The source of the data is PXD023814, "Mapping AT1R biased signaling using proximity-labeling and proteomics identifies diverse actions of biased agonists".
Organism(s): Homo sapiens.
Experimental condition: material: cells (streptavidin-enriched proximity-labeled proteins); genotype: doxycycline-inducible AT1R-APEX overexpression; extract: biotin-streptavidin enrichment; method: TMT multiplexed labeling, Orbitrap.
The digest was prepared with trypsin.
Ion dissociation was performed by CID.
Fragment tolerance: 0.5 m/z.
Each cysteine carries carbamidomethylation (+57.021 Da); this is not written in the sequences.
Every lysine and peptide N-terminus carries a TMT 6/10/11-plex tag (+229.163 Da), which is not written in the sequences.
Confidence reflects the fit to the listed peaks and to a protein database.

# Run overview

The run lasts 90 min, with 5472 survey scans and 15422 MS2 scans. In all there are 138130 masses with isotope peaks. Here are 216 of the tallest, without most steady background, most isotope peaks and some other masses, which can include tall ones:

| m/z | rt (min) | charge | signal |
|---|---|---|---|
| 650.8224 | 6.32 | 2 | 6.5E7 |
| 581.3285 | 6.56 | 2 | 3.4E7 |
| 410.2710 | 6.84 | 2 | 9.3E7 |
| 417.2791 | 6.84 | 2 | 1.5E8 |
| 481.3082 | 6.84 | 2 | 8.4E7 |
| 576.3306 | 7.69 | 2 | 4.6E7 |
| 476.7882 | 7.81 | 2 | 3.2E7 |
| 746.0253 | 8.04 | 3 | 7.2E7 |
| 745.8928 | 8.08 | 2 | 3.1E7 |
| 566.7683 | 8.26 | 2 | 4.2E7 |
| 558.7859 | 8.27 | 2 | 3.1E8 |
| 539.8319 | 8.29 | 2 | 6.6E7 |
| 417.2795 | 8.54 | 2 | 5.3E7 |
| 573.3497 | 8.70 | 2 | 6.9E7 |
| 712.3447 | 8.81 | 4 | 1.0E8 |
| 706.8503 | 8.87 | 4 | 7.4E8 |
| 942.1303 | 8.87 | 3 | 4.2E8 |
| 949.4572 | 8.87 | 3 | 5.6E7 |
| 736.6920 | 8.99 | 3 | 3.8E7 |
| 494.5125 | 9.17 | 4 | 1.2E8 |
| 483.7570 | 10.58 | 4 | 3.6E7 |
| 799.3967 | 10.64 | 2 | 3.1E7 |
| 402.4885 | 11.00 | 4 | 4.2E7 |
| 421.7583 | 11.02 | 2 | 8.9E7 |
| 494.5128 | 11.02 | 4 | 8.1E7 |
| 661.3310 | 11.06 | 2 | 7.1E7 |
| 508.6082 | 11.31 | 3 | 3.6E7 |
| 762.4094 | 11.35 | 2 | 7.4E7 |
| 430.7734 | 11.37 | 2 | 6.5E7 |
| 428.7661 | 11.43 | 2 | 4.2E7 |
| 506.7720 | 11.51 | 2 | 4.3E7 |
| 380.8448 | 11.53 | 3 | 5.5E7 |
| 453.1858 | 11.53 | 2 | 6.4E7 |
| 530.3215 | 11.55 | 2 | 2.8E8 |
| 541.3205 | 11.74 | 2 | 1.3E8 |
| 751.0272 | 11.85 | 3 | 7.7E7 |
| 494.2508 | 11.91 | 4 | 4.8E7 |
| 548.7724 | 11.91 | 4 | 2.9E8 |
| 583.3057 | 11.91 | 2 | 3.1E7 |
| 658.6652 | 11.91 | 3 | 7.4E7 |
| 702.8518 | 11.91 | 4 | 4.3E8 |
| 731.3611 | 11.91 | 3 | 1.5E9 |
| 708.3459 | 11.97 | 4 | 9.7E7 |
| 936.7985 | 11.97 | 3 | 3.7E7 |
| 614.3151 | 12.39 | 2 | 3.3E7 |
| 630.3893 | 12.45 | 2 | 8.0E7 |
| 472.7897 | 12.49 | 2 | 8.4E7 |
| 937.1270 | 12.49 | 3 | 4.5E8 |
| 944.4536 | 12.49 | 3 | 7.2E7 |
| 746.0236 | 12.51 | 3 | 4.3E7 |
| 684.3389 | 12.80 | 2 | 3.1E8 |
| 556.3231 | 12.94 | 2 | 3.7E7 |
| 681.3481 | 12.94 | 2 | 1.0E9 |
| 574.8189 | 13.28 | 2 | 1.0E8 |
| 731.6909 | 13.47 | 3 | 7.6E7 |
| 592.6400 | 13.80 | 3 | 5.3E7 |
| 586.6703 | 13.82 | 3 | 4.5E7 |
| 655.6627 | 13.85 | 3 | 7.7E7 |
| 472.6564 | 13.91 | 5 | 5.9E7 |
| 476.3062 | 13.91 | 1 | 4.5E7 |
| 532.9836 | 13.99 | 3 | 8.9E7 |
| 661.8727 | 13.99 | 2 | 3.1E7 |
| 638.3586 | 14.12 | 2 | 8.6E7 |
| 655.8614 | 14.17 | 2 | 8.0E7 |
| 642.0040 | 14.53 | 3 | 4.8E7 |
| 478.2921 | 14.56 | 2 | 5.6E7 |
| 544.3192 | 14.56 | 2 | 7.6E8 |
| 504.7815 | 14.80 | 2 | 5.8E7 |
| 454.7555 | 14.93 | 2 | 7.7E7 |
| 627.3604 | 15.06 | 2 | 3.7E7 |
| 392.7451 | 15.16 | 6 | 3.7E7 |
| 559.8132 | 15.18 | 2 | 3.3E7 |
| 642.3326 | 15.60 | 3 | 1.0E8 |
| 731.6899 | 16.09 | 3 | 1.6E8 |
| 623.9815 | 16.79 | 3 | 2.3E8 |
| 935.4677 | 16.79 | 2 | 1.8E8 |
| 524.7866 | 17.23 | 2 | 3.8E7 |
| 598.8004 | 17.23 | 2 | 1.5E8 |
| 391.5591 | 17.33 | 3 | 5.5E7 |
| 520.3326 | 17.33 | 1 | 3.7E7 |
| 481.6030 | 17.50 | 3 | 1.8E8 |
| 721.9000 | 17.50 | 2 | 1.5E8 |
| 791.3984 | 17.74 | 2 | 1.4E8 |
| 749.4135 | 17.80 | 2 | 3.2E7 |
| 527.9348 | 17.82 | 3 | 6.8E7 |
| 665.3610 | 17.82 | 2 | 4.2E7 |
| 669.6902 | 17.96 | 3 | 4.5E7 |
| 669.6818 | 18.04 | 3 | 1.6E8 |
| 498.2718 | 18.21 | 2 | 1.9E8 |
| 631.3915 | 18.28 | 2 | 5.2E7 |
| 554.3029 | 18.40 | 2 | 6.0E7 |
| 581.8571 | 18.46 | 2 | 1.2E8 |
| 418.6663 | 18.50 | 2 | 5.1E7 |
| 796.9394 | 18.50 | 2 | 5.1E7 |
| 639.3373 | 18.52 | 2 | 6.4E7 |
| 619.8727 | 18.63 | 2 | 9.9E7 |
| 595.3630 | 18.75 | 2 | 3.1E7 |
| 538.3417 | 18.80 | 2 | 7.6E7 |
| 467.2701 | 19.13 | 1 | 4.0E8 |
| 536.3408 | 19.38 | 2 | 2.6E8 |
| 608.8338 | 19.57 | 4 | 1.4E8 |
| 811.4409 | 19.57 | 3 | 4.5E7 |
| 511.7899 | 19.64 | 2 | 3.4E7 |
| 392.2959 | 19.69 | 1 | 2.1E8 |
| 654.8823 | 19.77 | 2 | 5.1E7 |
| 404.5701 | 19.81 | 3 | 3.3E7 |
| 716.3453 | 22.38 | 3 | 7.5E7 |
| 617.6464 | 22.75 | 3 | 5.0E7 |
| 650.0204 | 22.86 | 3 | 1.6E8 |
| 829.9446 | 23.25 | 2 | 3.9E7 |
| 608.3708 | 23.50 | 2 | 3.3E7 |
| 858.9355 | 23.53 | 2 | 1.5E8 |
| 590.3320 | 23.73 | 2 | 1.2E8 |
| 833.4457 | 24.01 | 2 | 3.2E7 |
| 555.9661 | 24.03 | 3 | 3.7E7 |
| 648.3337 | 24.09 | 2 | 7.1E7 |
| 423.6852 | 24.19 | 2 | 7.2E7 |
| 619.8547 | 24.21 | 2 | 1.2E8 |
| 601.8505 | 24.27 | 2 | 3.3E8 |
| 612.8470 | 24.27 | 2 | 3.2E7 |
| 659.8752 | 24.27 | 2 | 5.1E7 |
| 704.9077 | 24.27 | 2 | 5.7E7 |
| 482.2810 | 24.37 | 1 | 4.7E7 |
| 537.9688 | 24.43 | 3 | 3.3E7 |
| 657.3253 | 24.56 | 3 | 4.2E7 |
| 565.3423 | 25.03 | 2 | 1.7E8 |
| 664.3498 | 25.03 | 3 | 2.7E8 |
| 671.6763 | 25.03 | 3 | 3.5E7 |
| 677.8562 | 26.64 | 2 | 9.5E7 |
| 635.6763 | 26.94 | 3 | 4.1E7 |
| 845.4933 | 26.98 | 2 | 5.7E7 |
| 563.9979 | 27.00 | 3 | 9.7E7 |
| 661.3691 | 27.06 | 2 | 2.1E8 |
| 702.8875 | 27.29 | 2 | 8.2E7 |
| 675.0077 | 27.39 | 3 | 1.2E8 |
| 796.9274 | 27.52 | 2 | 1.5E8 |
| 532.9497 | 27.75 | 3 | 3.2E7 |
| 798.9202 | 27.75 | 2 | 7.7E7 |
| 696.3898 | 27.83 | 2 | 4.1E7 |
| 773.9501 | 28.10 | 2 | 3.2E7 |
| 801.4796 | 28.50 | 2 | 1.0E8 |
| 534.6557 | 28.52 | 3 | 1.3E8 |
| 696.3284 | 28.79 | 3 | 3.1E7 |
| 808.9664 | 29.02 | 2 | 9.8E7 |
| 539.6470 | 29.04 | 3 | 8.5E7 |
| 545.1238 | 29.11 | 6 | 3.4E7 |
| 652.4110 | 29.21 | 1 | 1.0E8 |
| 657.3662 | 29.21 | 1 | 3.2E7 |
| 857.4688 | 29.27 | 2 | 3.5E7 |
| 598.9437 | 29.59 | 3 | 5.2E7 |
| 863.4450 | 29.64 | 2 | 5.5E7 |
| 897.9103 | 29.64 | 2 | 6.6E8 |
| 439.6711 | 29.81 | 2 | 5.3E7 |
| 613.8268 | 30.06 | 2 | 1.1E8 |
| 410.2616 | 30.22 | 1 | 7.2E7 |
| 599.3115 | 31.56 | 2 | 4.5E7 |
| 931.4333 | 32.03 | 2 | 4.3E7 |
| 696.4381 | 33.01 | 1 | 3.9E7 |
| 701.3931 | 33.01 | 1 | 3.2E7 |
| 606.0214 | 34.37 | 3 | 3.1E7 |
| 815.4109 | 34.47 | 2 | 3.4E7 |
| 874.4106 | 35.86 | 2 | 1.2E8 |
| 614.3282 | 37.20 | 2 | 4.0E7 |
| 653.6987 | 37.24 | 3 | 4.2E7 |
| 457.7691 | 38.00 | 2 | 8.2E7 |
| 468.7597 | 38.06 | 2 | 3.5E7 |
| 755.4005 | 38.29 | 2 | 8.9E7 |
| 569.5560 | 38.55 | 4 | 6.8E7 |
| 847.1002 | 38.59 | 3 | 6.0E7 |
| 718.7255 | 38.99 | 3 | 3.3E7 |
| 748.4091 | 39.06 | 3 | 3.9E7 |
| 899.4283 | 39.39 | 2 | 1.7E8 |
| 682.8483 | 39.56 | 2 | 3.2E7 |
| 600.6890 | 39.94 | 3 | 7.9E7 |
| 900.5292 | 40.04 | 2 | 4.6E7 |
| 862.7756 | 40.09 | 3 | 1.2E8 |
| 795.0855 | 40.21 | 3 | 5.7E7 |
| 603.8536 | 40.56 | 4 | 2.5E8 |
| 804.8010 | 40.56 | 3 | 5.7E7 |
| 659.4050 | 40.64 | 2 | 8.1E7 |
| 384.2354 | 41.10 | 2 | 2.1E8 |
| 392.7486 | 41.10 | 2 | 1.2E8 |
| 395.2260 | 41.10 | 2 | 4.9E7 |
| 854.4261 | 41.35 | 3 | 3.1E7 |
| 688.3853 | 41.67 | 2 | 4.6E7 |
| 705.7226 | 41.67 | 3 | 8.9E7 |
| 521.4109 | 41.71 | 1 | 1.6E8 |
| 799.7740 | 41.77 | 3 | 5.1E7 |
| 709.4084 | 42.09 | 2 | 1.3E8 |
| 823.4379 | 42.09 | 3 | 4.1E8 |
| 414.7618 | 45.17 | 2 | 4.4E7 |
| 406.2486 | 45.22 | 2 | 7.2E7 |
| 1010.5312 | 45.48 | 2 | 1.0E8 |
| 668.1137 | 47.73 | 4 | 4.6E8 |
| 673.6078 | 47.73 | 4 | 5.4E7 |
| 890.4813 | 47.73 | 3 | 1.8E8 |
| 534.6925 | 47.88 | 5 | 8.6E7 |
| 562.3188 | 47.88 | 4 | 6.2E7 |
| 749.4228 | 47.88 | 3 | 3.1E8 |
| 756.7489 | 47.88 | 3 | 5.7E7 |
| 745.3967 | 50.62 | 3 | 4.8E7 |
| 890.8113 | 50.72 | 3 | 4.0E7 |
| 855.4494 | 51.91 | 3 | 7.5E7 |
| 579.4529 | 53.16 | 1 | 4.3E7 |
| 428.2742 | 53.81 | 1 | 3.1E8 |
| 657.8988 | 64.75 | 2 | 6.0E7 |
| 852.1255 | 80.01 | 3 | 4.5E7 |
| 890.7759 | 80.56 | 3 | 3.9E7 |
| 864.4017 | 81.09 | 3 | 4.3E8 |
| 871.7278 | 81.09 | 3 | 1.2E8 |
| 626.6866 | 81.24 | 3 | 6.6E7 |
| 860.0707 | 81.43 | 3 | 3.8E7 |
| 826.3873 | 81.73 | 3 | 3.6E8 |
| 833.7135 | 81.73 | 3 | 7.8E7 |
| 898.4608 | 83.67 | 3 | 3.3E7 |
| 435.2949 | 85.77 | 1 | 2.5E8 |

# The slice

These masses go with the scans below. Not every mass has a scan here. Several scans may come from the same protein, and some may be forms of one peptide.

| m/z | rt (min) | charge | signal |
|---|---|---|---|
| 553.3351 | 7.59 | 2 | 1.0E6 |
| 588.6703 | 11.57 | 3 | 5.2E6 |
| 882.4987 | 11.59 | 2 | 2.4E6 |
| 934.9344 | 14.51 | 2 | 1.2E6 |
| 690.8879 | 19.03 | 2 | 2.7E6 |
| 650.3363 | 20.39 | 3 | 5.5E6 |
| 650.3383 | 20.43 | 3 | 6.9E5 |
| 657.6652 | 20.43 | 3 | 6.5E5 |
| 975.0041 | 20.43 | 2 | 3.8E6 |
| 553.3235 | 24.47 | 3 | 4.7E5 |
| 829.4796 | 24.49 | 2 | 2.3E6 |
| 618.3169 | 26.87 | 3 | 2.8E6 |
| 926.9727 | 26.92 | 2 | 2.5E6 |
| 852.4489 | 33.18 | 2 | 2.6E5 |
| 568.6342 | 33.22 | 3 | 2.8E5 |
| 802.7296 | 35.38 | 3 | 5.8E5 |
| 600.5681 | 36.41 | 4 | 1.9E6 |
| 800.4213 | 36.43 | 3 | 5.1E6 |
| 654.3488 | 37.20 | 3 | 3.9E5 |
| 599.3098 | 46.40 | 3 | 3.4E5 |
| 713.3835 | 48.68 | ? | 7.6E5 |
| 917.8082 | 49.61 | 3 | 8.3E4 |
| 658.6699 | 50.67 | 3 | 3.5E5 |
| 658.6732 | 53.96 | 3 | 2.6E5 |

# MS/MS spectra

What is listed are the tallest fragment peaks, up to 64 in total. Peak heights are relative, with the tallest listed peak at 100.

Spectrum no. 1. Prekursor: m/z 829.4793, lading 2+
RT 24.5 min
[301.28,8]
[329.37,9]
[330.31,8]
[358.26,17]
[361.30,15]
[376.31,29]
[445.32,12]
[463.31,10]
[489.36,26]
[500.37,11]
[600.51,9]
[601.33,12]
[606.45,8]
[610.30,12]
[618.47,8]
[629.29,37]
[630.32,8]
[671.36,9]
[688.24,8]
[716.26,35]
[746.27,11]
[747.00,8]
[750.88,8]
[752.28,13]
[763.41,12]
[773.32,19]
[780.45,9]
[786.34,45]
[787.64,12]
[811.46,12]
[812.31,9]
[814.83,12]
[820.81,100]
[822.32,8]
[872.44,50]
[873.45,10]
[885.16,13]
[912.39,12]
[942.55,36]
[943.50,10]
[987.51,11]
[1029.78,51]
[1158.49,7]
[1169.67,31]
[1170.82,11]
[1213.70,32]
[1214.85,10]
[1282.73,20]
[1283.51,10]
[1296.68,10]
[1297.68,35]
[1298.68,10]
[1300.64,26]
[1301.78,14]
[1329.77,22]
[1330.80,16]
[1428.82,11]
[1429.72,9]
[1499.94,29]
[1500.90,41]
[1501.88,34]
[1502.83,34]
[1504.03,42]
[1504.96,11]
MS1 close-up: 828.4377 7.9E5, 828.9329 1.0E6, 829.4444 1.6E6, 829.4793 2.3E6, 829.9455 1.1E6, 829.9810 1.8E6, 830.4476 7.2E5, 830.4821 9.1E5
Peak annotations:
376.31	y1 +K
489.36	y2 +L
618.47	y3 +E
942.55	y6 +PVQ
1029.78	y7 +S
1158.49	y8 +E
1329.77	y10 +GN
329.37	b1 +V
500.37	b3 +GN
629.29	b4 +E
716.26	b5 +S
912.39	b7 +PV
1169.67	b9 +QE
1282.73	b10 +L
600.51	y3-H2O
301.28	a1
358.26	a2 or y1-H2O
601.33	a4 or y3-NH3
820.81	precursor-H2O²⁺
630.32	b4+i
943.50	y6+i
1170.82	b9+i
1330.80	y10+i
Ranked matches:
  VGNESPVQELK, 99%

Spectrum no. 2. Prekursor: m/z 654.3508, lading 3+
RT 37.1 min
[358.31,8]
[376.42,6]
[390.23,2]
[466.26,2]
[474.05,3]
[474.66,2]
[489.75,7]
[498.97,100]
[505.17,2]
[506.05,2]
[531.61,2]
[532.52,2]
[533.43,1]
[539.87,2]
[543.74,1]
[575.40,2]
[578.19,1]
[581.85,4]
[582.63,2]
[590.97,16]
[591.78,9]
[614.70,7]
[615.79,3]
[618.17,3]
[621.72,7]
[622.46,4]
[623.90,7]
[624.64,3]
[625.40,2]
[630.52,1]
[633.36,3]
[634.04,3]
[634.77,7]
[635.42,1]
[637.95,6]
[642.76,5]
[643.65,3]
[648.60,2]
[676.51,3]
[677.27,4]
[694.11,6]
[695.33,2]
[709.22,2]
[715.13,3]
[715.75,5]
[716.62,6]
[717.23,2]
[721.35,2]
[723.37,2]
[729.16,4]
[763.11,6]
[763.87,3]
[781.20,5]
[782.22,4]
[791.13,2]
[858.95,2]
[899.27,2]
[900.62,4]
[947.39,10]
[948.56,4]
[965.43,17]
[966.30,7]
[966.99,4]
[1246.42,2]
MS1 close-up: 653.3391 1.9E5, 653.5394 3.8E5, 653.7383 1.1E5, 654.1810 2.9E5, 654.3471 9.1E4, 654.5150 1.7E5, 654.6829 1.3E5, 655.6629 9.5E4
Peak annotations:
376.42	y1 +K
715.75	y4 +PLE
498.97	y7²⁺ +PPS
590.97	y9²⁺ +PS
965.43	b7
729.16	b12²⁺
947.39	b7-H2O
358.31	y1-H2O or y4²⁺
948.56	b7-H2O+i
966.30	b7+i
Ranked matches:
  SPSLS[+79.9663]PSPPSPLEK, 40%
  S[+79.9663]PSLSPSPPSPLEK, 40%
  SPS[+79.9663]LSPSPPSPLEK, 10%
These differ only in where the modification sits.

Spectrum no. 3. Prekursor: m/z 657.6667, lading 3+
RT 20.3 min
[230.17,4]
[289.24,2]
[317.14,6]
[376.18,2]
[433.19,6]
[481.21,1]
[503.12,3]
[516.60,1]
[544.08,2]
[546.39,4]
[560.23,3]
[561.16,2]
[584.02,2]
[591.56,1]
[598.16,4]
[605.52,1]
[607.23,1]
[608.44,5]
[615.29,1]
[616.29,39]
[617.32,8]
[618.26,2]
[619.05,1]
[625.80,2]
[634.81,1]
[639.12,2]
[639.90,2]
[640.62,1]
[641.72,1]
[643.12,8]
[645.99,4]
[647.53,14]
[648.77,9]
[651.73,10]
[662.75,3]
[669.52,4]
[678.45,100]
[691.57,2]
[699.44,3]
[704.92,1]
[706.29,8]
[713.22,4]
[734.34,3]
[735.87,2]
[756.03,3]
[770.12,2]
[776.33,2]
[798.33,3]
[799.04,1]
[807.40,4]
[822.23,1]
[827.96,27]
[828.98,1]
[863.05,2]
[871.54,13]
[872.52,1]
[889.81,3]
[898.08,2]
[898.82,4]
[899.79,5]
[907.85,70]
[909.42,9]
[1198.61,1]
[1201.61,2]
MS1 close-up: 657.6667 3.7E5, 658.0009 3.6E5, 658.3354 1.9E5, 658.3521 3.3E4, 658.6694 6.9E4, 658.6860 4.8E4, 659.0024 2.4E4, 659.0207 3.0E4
Peak annotations:
376.18	y1 +K
433.19	y2 +G
546.39	y3 +I
647.53	y4 +T
678.45	y10²⁺
827.96	y13²⁺ +PSD
317.14	b1 +S
616.29	b4 +PSD
662.75	b10²⁺
713.22	b11²⁺ +T
625.80	y9-H2O²⁺
651.73	precursor-H2O³⁺
617.32	b4+i
Ranked matches:
  SPSDSGYSYETIGK with a sodium ion in place of a proton (+21.982 Da) (unlocalised), 90%

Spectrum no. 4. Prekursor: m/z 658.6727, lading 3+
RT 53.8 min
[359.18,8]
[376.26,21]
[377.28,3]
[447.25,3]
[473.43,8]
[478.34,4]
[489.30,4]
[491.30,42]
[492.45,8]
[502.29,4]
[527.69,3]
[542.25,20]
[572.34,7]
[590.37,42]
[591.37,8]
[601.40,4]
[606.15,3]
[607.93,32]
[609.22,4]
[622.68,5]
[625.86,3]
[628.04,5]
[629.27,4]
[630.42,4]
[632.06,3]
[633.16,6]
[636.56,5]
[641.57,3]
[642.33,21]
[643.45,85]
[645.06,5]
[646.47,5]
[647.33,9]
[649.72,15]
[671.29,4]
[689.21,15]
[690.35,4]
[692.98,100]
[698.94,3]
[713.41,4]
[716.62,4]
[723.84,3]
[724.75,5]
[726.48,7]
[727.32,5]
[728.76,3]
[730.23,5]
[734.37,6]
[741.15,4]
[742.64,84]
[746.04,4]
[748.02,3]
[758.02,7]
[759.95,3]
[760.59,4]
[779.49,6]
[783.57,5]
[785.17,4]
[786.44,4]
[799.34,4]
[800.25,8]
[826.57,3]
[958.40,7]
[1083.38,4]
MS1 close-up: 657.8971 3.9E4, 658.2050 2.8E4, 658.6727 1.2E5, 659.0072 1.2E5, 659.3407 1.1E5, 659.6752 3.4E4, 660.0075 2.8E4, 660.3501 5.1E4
Peak annotations:
376.26	y1 +K
491.30	y2 +D
590.37	y3 +V
760.59	y5 +AV
1083.38	b7
542.25	b7²⁺
607.93	b8²⁺ +M
643.45	b9²⁺ +A
692.98	b10²⁺ +V
742.64	b11²⁺ +V
800.25	b12²⁺ +D
478.34	a2
689.21	y4 or b4-NH3
492.45	y2+i
591.37	y3+i
Ranked matches:
  M[+15.9949]EAEDYVMAVVDK, 99%

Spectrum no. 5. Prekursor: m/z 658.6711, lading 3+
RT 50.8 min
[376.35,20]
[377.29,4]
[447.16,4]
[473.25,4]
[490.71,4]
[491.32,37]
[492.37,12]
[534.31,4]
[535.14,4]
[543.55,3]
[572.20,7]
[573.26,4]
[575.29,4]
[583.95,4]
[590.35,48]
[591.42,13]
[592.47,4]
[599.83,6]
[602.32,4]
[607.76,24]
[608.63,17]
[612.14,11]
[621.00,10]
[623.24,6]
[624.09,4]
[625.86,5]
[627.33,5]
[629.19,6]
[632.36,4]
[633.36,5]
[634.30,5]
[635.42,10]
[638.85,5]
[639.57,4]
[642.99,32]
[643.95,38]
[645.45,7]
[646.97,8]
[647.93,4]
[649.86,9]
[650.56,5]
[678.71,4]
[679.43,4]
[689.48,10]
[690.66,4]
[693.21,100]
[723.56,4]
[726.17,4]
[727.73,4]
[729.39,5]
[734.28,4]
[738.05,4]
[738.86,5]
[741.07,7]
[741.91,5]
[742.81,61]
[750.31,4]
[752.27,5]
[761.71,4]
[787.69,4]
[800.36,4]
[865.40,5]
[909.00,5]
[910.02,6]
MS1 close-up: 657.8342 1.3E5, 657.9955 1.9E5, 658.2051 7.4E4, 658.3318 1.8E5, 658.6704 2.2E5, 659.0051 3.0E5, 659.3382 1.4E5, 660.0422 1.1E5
The same precursor as scan 4, but 3 min earlier. A modification may sit on another residue here, which would move the fragments between the two sites. Recurring here: scan 4's b8²⁺, b10²⁺, y1, y2 and y3.
Peak annotations:
376.35	y1 +K
491.32	y2 +D
590.35	y3 +V
689.48	y4 +V
642.99	y9²⁺
607.76	b8²⁺
693.21	b10²⁺ +AV
742.81	y11²⁺ or b11²⁺
377.29	y1+i
492.37	y2+i
591.42	y3+i
690.66	y4+i
Ranked matches:
  MEAEDYVM[+15.9949]AVVDK, 60%
  M[+15.9949]EAEDYVMAVVDK, 40%
These differ only in where the modification sits.

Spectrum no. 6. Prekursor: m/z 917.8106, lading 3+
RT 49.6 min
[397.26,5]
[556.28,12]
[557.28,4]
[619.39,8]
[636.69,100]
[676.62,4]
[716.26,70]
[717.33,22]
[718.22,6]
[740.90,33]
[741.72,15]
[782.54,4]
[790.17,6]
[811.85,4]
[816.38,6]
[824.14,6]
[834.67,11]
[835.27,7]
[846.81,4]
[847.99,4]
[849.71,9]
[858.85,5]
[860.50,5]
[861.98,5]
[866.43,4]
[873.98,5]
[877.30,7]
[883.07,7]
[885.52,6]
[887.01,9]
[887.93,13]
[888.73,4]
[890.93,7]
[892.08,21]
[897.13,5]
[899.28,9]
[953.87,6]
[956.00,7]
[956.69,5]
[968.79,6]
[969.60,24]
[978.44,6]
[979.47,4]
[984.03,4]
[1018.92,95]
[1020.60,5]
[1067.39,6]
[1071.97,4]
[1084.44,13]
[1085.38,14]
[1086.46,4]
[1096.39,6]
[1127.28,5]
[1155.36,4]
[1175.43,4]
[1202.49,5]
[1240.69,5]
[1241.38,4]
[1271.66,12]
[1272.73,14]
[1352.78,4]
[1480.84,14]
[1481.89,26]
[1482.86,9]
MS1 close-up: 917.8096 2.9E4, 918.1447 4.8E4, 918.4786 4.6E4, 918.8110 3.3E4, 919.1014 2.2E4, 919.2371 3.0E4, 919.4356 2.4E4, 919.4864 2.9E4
Peak annotations:
619.39	y5
716.26	y6 +P
978.44	y8 +YV
1271.66	y11 +PPV
636.69	y11²⁺
834.67	y15²⁺
892.08	y16²⁺ +D
1071.97	y19²⁺ +CLS
969.60	b6
1084.44	b7 +D
676.62	b10²⁺ +PGL
1480.84	b11 +E
740.90	b11²⁺
887.93	b14²⁺ +PPV
1018.92	b16²⁺ +YV
717.33	y6+i
979.47	y8+i
Ranked matches:
  HELCLSDPGLEPPVYVPPPSYR, 90%

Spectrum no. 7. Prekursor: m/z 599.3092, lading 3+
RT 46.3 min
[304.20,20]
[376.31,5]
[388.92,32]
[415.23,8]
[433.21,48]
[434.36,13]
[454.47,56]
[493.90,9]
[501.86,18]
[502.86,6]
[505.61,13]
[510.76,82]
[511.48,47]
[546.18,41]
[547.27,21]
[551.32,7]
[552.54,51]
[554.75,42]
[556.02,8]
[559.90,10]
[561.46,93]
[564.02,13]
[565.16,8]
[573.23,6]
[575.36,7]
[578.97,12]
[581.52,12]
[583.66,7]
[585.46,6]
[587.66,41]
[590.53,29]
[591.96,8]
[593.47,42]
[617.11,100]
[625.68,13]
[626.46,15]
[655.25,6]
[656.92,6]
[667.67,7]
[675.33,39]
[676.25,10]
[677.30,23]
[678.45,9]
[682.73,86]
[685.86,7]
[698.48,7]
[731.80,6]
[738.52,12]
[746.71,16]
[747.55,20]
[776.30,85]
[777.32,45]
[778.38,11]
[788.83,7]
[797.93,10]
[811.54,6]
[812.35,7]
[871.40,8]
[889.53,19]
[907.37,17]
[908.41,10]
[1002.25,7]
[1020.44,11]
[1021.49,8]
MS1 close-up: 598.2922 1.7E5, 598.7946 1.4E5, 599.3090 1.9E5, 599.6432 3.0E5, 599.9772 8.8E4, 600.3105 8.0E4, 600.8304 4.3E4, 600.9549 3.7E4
Peak annotations:
304.20	y2 +ER
433.21	y3 +E
546.18	y4 +L
675.33	y5 +E
388.92	y6²⁺ +T
889.53	y7 +L
617.11	y10²⁺ +IVM
677.30	b4
907.37	b6 +VM
454.47	b6²⁺
561.46	b8²⁺ +LT
625.68	b9²⁺ +E
682.73	b10²⁺ +L
746.71	b11²⁺ +E
811.54	b12²⁺ +E
415.23	y3-H2O
871.40	y7-H2O
551.32	y9-H2O²⁺
552.54	b8-H2O²⁺
501.86	b7-H2O²⁺ or y8-H2O²⁺
510.76	y8²⁺ or b7²⁺
776.30	y6 or b5
1020.44	y8 or b7
593.47	precursor-H2O³⁺
434.36	y3+i
676.25	y5+i
678.45	b4+i
908.41	b6+i
Ranked matches:
  SCSIVMLTELEER, 99%

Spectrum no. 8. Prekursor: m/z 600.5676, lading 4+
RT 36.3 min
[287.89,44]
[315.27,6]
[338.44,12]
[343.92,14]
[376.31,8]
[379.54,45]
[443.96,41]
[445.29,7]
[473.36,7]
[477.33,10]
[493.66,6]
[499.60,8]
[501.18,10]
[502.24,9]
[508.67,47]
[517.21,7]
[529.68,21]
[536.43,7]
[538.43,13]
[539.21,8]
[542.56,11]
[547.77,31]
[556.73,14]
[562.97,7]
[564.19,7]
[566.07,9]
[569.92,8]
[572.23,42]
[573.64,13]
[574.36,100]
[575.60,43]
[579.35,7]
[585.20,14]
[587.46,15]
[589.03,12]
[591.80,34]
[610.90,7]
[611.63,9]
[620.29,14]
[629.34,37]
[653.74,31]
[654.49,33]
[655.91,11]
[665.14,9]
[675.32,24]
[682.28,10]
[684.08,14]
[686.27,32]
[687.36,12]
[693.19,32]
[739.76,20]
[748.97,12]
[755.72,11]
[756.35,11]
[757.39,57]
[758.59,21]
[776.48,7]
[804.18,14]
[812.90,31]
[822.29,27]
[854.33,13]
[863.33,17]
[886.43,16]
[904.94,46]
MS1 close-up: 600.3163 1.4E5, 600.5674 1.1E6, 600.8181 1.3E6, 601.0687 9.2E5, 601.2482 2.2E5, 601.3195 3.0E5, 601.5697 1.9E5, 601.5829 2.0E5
Peak annotations:
376.31	y1 +K
477.33	y2 +T
574.36	y3 +P
287.89	y3²⁺
675.32	y4 +T
338.44	y4²⁺
776.48	y5 +T
445.29	y6²⁺ +L
693.19	y10²⁺
501.18	b3 +AAE
629.34	b5 +AG
315.27	b5²⁺
686.27	b6 +G
886.43	b8 +AE
508.67	b9²⁺ +E
653.74	b11²⁺ +QY
682.28	b12²⁺ +G
756.35	b13²⁺ +F
812.90	b14²⁺ +L
473.36	a3
572.23	b10²⁺ or b4
757.39	b7 or y11²⁺
687.36	b6+i
Ranked matches:
  AAEAGGAEEQYGFLTTPTK, 99%

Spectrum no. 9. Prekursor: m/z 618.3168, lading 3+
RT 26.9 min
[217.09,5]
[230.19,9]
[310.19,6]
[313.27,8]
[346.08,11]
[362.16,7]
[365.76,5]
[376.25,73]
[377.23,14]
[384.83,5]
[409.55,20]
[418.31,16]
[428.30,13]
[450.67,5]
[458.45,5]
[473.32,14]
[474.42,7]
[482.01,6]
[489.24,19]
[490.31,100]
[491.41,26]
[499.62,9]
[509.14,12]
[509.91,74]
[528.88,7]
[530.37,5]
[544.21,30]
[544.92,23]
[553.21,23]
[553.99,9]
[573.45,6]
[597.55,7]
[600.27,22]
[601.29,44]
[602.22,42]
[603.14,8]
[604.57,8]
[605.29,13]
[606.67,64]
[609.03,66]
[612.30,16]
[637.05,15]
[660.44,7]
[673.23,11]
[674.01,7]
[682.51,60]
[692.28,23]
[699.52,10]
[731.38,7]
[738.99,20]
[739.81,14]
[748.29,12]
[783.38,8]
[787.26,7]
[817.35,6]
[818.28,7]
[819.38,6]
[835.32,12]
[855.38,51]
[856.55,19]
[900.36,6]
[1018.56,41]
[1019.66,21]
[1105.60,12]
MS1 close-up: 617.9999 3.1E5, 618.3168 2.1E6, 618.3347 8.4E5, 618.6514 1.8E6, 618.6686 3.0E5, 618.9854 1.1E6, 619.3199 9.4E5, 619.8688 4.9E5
Peak annotations:
376.25	y1 +K
490.31	y2 +N
310.19	y3²⁺ +E
835.32	y5 +SE
418.31	y5²⁺
499.62	y6²⁺ +Y
692.28	b4
855.38	b5 +Y
428.30	b5²⁺
1018.56	b6 +Y
509.91	b6²⁺
1105.60	b7 +S
553.21	b7²⁺
682.51	b9²⁺ +EE
473.32	y2-NH3
601.29	y3-H2O
731.38	y4-NH3
817.35	y5-H2O
544.21	b7-H2O²⁺
609.03	b8-H2O²⁺
673.23	b9-H2O²⁺
748.29	y4 or y10²⁺
612.30	precursor-H2O³⁺
377.23	y1+i
491.41	y2+i
856.55	b5+i
1019.66	b6+i
Ranked matches:
  EVSFYYSEENK, 99%

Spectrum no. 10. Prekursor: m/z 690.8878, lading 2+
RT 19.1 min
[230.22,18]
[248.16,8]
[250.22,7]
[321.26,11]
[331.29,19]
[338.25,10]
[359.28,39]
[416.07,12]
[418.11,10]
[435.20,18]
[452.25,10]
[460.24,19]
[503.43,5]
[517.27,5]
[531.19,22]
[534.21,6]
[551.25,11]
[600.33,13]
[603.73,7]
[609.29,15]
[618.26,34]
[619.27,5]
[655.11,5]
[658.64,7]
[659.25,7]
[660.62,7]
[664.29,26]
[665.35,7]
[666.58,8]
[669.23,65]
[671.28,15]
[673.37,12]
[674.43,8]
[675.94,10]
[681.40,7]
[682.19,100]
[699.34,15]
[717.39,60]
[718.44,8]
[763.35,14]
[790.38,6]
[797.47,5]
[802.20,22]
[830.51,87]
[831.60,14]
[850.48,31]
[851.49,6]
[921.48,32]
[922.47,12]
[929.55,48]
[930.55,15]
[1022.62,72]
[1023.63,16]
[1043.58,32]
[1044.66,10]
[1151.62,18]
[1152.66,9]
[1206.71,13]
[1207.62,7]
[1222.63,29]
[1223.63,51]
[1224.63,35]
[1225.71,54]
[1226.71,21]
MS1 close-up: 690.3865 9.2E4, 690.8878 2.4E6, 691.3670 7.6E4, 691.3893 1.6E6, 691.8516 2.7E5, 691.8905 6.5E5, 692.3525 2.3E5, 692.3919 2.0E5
Peak annotations:
338.25	y2 +YR
452.25	y3 +N
551.25	y4 +V
664.29	y5 +L
763.35	y6 +V
850.48	y7 +S
921.48	y8 +A
1022.62	y9 +T
359.28	b1 +E
460.24	b2 +T
531.19	b3 +A
618.26	b4 +S
717.39	b5 +V
830.51	b6 +L
929.55	b7 +V
1043.58	b8 +N
1206.71	b9 +Y
435.20	y3-NH3
534.21	y4-NH3
600.33	b4-H2O
699.34	b5-H2O
331.29	a1
682.19	precursor-H2O²⁺
619.27	b4+i
665.35	y5+i
718.44	b5+i
831.60	b6+i
851.49	y7+i
922.47	y8+i
930.55	b7+i
1023.63	y9+i
1044.66	b8+i
1207.62	b9+i
Ranked matches:
  ETASVLVNYR, 99%

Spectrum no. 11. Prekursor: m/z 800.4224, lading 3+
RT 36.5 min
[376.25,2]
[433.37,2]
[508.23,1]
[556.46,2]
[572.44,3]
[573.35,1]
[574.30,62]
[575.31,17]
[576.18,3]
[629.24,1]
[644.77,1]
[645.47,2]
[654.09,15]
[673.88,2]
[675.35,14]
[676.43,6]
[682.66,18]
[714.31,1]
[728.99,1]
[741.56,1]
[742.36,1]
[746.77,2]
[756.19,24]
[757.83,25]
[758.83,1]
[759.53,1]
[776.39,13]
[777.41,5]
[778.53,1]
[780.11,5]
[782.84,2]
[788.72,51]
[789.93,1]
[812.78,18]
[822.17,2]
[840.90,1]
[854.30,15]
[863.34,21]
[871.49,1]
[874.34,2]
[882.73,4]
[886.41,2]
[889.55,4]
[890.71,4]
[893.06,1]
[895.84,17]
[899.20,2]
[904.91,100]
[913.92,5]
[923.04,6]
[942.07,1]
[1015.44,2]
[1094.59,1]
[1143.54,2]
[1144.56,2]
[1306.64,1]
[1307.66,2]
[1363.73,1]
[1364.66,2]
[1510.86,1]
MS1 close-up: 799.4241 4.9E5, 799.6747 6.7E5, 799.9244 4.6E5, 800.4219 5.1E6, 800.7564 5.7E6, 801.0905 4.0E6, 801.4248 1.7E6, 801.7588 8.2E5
The same neutral mass as scan 8, at another charge and at about the same time. Shared peaks include scan 8's b8, b11²⁺, b12²⁺, b13²⁺, y3, y4 and y5.
Peak annotations:
574.30	y3 +PTK
675.35	y4 +T
776.39	y5 +T
889.55	y6 +L
757.83	y11²⁺
886.41	b8
1015.44	b9 +E
1143.54	b10 +Q
654.09	b11²⁺ +Y
682.66	b12²⁺ +G
756.19	b13²⁺ +F
863.34	b15²⁺ +LT
904.91	b16-H2O²⁺
812.78	b14²⁺ or y12-H2O²⁺
854.30	b15-H2O²⁺ or b15-NH3²⁺
575.31	y3+i
676.43	y4+i
777.41	y5+i
Ranked matches:
  AAEAGGAEEQYGFLTTPTK, 99%

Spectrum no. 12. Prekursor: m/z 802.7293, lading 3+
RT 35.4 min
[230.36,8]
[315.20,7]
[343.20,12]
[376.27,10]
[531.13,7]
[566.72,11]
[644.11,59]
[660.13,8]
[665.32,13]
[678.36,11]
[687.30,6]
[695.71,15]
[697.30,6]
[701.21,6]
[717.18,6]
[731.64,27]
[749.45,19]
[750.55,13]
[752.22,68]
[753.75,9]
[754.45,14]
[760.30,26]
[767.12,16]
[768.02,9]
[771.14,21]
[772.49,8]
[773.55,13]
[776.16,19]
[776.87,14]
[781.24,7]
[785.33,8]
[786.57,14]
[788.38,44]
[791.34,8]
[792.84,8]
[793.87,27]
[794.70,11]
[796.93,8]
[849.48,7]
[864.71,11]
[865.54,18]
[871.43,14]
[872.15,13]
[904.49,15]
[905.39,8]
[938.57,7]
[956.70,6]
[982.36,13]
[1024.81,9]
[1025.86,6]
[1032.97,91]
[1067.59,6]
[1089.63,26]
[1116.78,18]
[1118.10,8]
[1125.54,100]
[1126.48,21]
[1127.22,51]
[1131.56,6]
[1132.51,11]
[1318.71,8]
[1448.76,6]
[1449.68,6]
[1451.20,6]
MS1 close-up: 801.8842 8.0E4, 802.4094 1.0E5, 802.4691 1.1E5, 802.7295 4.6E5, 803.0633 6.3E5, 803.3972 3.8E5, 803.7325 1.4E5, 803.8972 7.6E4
Peak annotations: nothing assigned
Ranked matches: no peptide assigned

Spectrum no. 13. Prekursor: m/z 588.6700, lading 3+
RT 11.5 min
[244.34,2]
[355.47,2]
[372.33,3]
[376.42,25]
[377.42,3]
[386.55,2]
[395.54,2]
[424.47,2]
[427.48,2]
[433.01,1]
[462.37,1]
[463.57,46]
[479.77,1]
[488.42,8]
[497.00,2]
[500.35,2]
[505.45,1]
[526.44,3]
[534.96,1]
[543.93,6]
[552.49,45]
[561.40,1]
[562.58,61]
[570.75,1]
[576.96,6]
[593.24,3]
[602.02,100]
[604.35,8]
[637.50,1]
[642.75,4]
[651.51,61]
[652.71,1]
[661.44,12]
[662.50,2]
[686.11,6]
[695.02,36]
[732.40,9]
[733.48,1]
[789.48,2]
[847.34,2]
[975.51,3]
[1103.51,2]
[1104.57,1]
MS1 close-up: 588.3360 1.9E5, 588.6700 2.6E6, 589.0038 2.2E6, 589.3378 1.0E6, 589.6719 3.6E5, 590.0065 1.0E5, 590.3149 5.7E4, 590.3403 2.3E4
Peak annotations:
376.42	y1 +K
463.57	y2 +S
562.58	y3 +V
661.44	y4 +V
604.35	b4
732.40	b5 +Q
847.34	b6 +D
424.47	b6²⁺
975.51	b7 +Q
488.42	b7²⁺
552.49	b8²⁺ +Q
602.02	b9²⁺ +V
651.51	b10²⁺ +V
695.02	b11²⁺ +S
686.11	b11-H2O²⁺
377.42	y1+i
662.50	y4+i
733.48	b5+i
Ranked matches:
  SSTVQDQQVVSK, 99%

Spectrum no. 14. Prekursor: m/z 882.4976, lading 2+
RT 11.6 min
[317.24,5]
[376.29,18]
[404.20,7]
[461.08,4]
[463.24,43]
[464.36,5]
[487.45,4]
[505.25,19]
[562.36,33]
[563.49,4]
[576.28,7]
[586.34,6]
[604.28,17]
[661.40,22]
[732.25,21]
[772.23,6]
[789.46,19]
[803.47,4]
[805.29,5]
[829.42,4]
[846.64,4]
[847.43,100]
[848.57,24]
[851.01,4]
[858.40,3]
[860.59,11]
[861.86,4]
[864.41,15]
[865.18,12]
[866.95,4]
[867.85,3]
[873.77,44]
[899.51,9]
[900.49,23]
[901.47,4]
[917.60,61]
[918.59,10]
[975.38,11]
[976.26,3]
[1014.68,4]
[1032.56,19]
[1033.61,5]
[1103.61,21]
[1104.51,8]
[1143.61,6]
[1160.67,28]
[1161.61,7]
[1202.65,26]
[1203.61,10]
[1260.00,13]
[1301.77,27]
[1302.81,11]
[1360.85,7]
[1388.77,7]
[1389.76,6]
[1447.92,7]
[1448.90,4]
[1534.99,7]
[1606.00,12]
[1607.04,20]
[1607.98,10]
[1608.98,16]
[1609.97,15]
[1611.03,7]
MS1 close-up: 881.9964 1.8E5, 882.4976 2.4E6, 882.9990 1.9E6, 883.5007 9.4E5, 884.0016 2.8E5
Same neutral mass as scan 13, in a different charge state and at about the same time. Recurring here: that scan's b4, b6, b7, y1, y2, y3 and y4.
Peak annotations:
376.29	y1 +K
463.24	y2 +S
562.36	y3 +V
661.40	y4 +V
789.46	y5 +Q
917.60	y6 +Q
1032.56	y7 +D
1160.67	y8 +Q
1360.85	y10 +TV
1447.92	y11 +S
317.24	b1 +S
404.20	b2 +S
505.25	b3 +T
604.28	b4 +V
847.43	b6 +QD
975.38	b7 +Q
1103.61	b8 +Q
1202.65	b9 +V
1301.77	b10 +V
1388.77	b11 +S
899.51	y6-H2O
900.49	y6-NH3
1014.68	y7-H2O
1143.61	y8-NH3
586.34	b4-H2O
829.42	b6-H2O
576.28	a4
873.77	precursor-H2O²⁺
464.36	y2+i
563.49	y3+i
848.57	b6+i
901.47	y6-NH3+i
918.59	y6+i
976.26	b7+i
1033.61	y7+i
1104.51	b8+i
1161.61	y8+i
1203.61	b9+i
1302.81	b10+i
1389.76	b11+i
1448.90	y11+i
Ranked matches:
  SSTVQDQQVVSK, 99%

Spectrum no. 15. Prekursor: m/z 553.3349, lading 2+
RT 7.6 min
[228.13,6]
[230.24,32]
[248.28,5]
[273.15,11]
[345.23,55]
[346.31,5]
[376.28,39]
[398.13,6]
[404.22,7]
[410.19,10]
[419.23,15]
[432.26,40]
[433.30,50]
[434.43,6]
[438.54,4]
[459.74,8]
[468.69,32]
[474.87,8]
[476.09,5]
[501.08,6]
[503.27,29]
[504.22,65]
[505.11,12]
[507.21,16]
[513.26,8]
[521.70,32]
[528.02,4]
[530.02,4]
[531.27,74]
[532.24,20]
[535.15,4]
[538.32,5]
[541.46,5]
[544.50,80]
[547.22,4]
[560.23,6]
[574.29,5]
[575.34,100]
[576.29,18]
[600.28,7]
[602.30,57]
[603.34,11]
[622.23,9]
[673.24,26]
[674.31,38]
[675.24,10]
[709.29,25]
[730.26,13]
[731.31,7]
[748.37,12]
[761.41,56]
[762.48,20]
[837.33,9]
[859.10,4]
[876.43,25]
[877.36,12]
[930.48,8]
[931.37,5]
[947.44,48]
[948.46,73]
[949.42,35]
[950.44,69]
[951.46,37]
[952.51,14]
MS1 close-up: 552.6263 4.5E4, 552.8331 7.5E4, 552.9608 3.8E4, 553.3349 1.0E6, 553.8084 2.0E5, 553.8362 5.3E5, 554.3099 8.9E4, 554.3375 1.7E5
Peak annotations:
376.28	y1 +K
433.30	y2 +G
504.22	y3 +A
575.34	y4 +A
674.31	y5 +V
761.41	y6 +S
345.23	b1 +D
432.26	b2 +S
531.27	b3 +V
602.30	b4 +A
673.24	b5 +A
730.26	b6 +G
513.26	b3-H2O
404.22	a2
503.27	a3
574.29	a4
544.50	precursor-H2O²⁺
434.43	y2+i
505.11	y3+i
532.24	b3+i
576.29	y4+i
603.34	b4+i
675.24	y5+i
731.31	b6+i
762.48	y6+i
Ranked matches:
  DSVAAGK, 99%

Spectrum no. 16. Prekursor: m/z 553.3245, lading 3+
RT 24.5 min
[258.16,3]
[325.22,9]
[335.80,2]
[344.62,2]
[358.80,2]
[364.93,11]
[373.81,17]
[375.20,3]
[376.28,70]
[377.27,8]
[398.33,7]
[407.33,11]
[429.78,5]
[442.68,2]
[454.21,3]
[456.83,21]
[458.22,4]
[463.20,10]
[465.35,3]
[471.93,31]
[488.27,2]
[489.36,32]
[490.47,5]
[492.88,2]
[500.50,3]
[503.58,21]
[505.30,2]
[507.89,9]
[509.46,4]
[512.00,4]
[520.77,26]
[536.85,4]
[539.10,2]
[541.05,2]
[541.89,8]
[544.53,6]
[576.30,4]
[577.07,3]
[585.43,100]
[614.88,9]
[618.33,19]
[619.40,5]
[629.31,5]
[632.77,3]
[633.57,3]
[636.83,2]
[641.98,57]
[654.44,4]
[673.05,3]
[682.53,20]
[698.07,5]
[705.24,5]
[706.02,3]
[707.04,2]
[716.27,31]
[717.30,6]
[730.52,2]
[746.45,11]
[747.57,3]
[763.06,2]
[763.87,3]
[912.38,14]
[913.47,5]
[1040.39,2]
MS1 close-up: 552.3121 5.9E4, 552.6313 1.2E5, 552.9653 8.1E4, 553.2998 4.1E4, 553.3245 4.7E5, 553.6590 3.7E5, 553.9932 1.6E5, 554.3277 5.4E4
The same neutral mass as scan 1, at another charge and at about the same time. The peaks in common include scan 1's b4, b5, b7, y1, y2 and y3.
Peak annotations:
376.28	y1 +K
489.36	y2 +L
618.33	y3 +E
746.45	y4 +Q
373.81	y4²⁺
471.93	y6²⁺ +PV
636.83	y9²⁺ +NES
629.31	b4
716.27	b5 +S
358.80	b5²⁺
407.33	b6²⁺ +P
912.38	b7 +V
456.83	b7²⁺
520.77	b8²⁺ +Q
585.43	b9²⁺ +E
641.98	b10²⁺ +L
576.30	b9-H2O²⁺
463.20	y6-NH3²⁺ or y6-H2O²⁺
377.27	y1+i
490.47	y2+i
619.40	y3+i
717.30	b5+i
747.57	y4+i
913.47	b7+i
Ranked matches:
  VGNESPVQELK, 99%

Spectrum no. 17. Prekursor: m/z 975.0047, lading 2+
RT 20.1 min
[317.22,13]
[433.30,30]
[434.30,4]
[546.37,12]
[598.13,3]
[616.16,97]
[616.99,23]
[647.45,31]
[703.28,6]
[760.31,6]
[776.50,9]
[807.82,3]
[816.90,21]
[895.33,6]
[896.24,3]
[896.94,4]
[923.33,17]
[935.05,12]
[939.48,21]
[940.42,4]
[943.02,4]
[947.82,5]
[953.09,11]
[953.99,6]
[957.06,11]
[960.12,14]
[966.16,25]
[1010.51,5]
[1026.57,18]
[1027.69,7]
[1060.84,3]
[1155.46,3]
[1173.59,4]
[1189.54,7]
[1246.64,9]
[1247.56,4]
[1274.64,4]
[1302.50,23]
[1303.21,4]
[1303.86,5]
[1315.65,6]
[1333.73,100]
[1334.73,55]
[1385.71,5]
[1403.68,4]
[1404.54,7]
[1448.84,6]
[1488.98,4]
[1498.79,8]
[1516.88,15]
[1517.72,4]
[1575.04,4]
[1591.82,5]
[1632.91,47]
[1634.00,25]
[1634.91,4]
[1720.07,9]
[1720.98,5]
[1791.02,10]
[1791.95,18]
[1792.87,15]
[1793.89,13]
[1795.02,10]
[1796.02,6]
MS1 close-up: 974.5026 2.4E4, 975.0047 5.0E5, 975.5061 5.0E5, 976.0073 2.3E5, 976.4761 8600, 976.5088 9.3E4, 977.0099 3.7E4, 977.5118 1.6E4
Relative to scan 3, this peptide measures about 21.98 Da lighter. Recurring here: scan 3's b1, b4, y2, y3 and y4. Moved by the same mass, divided by the ion's charge: scan 3's y13²⁺ to 816.90.
Peak annotations:
433.30	y2 +GK
546.37	y3 +I
647.45	y4 +T
776.50	y5 +E
939.48	y6 +Y
1026.57	y7 +S
1189.54	y8 +Y
1246.64	y9 +G
1333.73	y10 +S
1448.84	y11 +D
1632.91	y13 +PS
816.90	y13²⁺
317.22	b1 +S
616.16	b4 +PSD
703.28	b5 +S
760.31	b6 +G
923.33	b7 +Y
1010.51	b8 +S
1173.59	b9 +Y
1302.50	b10 +E
1403.68	b11 +T
1516.88	b12 +I
1315.65	y10-H2O
598.13	b4-H2O
1155.46	b9-H2O
1385.71	b11-H2O
1498.79	b12-H2O
1274.64	a10
966.16	precursor-H2O²⁺
434.30	y2+i
616.99	b4+i
940.42	y6+i
1027.69	y7+i
1247.56	y9+i
1334.73	y10+i
1634.00	y13+i
Ranked matches:
  SPSDSGYSYETIGK, 99%

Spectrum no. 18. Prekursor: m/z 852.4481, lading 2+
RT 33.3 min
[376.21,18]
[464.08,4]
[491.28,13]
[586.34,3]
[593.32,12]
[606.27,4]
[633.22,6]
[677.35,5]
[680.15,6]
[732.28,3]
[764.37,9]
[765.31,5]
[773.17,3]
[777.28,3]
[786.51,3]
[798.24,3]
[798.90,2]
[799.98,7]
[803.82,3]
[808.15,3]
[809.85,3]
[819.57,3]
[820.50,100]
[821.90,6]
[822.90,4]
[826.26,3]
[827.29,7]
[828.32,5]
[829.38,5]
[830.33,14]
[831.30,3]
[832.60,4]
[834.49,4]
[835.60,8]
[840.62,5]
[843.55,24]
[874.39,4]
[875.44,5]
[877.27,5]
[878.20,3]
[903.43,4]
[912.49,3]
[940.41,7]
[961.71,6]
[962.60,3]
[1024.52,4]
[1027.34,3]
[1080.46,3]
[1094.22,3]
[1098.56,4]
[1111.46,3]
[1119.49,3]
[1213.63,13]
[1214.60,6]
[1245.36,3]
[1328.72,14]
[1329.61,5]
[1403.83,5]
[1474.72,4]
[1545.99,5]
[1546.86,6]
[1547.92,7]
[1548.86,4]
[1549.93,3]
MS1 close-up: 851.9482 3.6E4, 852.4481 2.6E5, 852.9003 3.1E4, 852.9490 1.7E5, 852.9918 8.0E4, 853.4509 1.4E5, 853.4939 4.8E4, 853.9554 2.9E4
Peak annotations:
376.21	y1 +K
491.28	y2 +D
606.27	y3 +D
677.35	y4 +A
764.37	y5 +S
1024.52	y7 +FL
1111.46	y8 +S
464.08	b2 +AY
593.32	b3 +E
827.29	b5 +SF
940.41	b6 +L
1027.34	b7 +S
1098.56	b8 +A
1213.63	b9 +D
1328.72	b10 +D
1080.46	b8-H2O
912.49	a6
843.55	precursor-H2O²⁺
765.31	y5+i
828.32	b5+i
1214.60	b9+i
1329.61	b10+i
Ranked matches:
  AYESFLSADDK, 99%

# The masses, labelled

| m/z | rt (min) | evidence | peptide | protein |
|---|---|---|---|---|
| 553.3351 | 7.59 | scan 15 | DSVAAGK | MAP1B |
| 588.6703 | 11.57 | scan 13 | SSTVQDQQVVSK | WASF3 |
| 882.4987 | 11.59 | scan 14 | SSTVQDQQVVSK | WASF3 |
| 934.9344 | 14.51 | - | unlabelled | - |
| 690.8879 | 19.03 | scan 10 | ETASVLVNYR | ITSN2 |
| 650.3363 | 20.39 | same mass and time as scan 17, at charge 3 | SPSDSGYSYETIGK | MAP1B |
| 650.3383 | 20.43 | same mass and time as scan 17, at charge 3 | SPSDSGYSYETIGK | MAP1B |
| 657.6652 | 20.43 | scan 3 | SPSDSGYSYETIGK with a sodium ion in place of a proton (+21.982 Da) (unlocalised) | MAP1B |
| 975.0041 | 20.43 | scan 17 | SPSDSGYSYETIGK | MAP1B |
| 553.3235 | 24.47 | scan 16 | VGNESPVQELK | WDR44 |
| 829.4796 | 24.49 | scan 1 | VGNESPVQELK | WDR44 |
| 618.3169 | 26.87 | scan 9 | EVSFYYSEENK | IGF1R |
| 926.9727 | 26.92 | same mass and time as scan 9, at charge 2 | EVSFYYSEENK | IGF1R |
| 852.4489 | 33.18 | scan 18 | AYESFLSADDK | MAP1B |
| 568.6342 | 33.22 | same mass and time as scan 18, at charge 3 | AYESFLSADDK | MAP1B |
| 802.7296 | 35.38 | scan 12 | unlabelled | - |
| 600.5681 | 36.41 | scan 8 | AAEAGGAEEQYGFLTTPTK | MAP1B |
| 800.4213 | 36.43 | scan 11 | AAEAGGAEEQYGFLTTPTK | MAP1B |
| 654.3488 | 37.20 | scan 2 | SPSLS[+79.9663]PSPPSPLEK (site uncertain) | MAP1B |
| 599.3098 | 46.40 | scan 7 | SCSIVMLTELEER | PTPRA |
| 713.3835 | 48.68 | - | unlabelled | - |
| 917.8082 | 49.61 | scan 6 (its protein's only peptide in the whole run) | HELCLSDPGLEPPVYVPPPSYR | JCAD (rests on one peptide) |
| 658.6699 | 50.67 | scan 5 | MEAEDYVM[+15.9949]AVVDK (site uncertain) | MAP1B |
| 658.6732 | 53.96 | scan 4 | M[+15.9949]EAEDYVMAVVDK | MAP1B |

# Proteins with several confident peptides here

- Scans 2, 3, 4, 5, 8, 11, 15, 17 and 18: 6 peptides of Microtubule-associated protein 1B (MAP1B, P46821). These scans cover residues 769-775, 1039-1070, 1256-1269, 1409-1419 and 1915-1928 of its 2468 residues.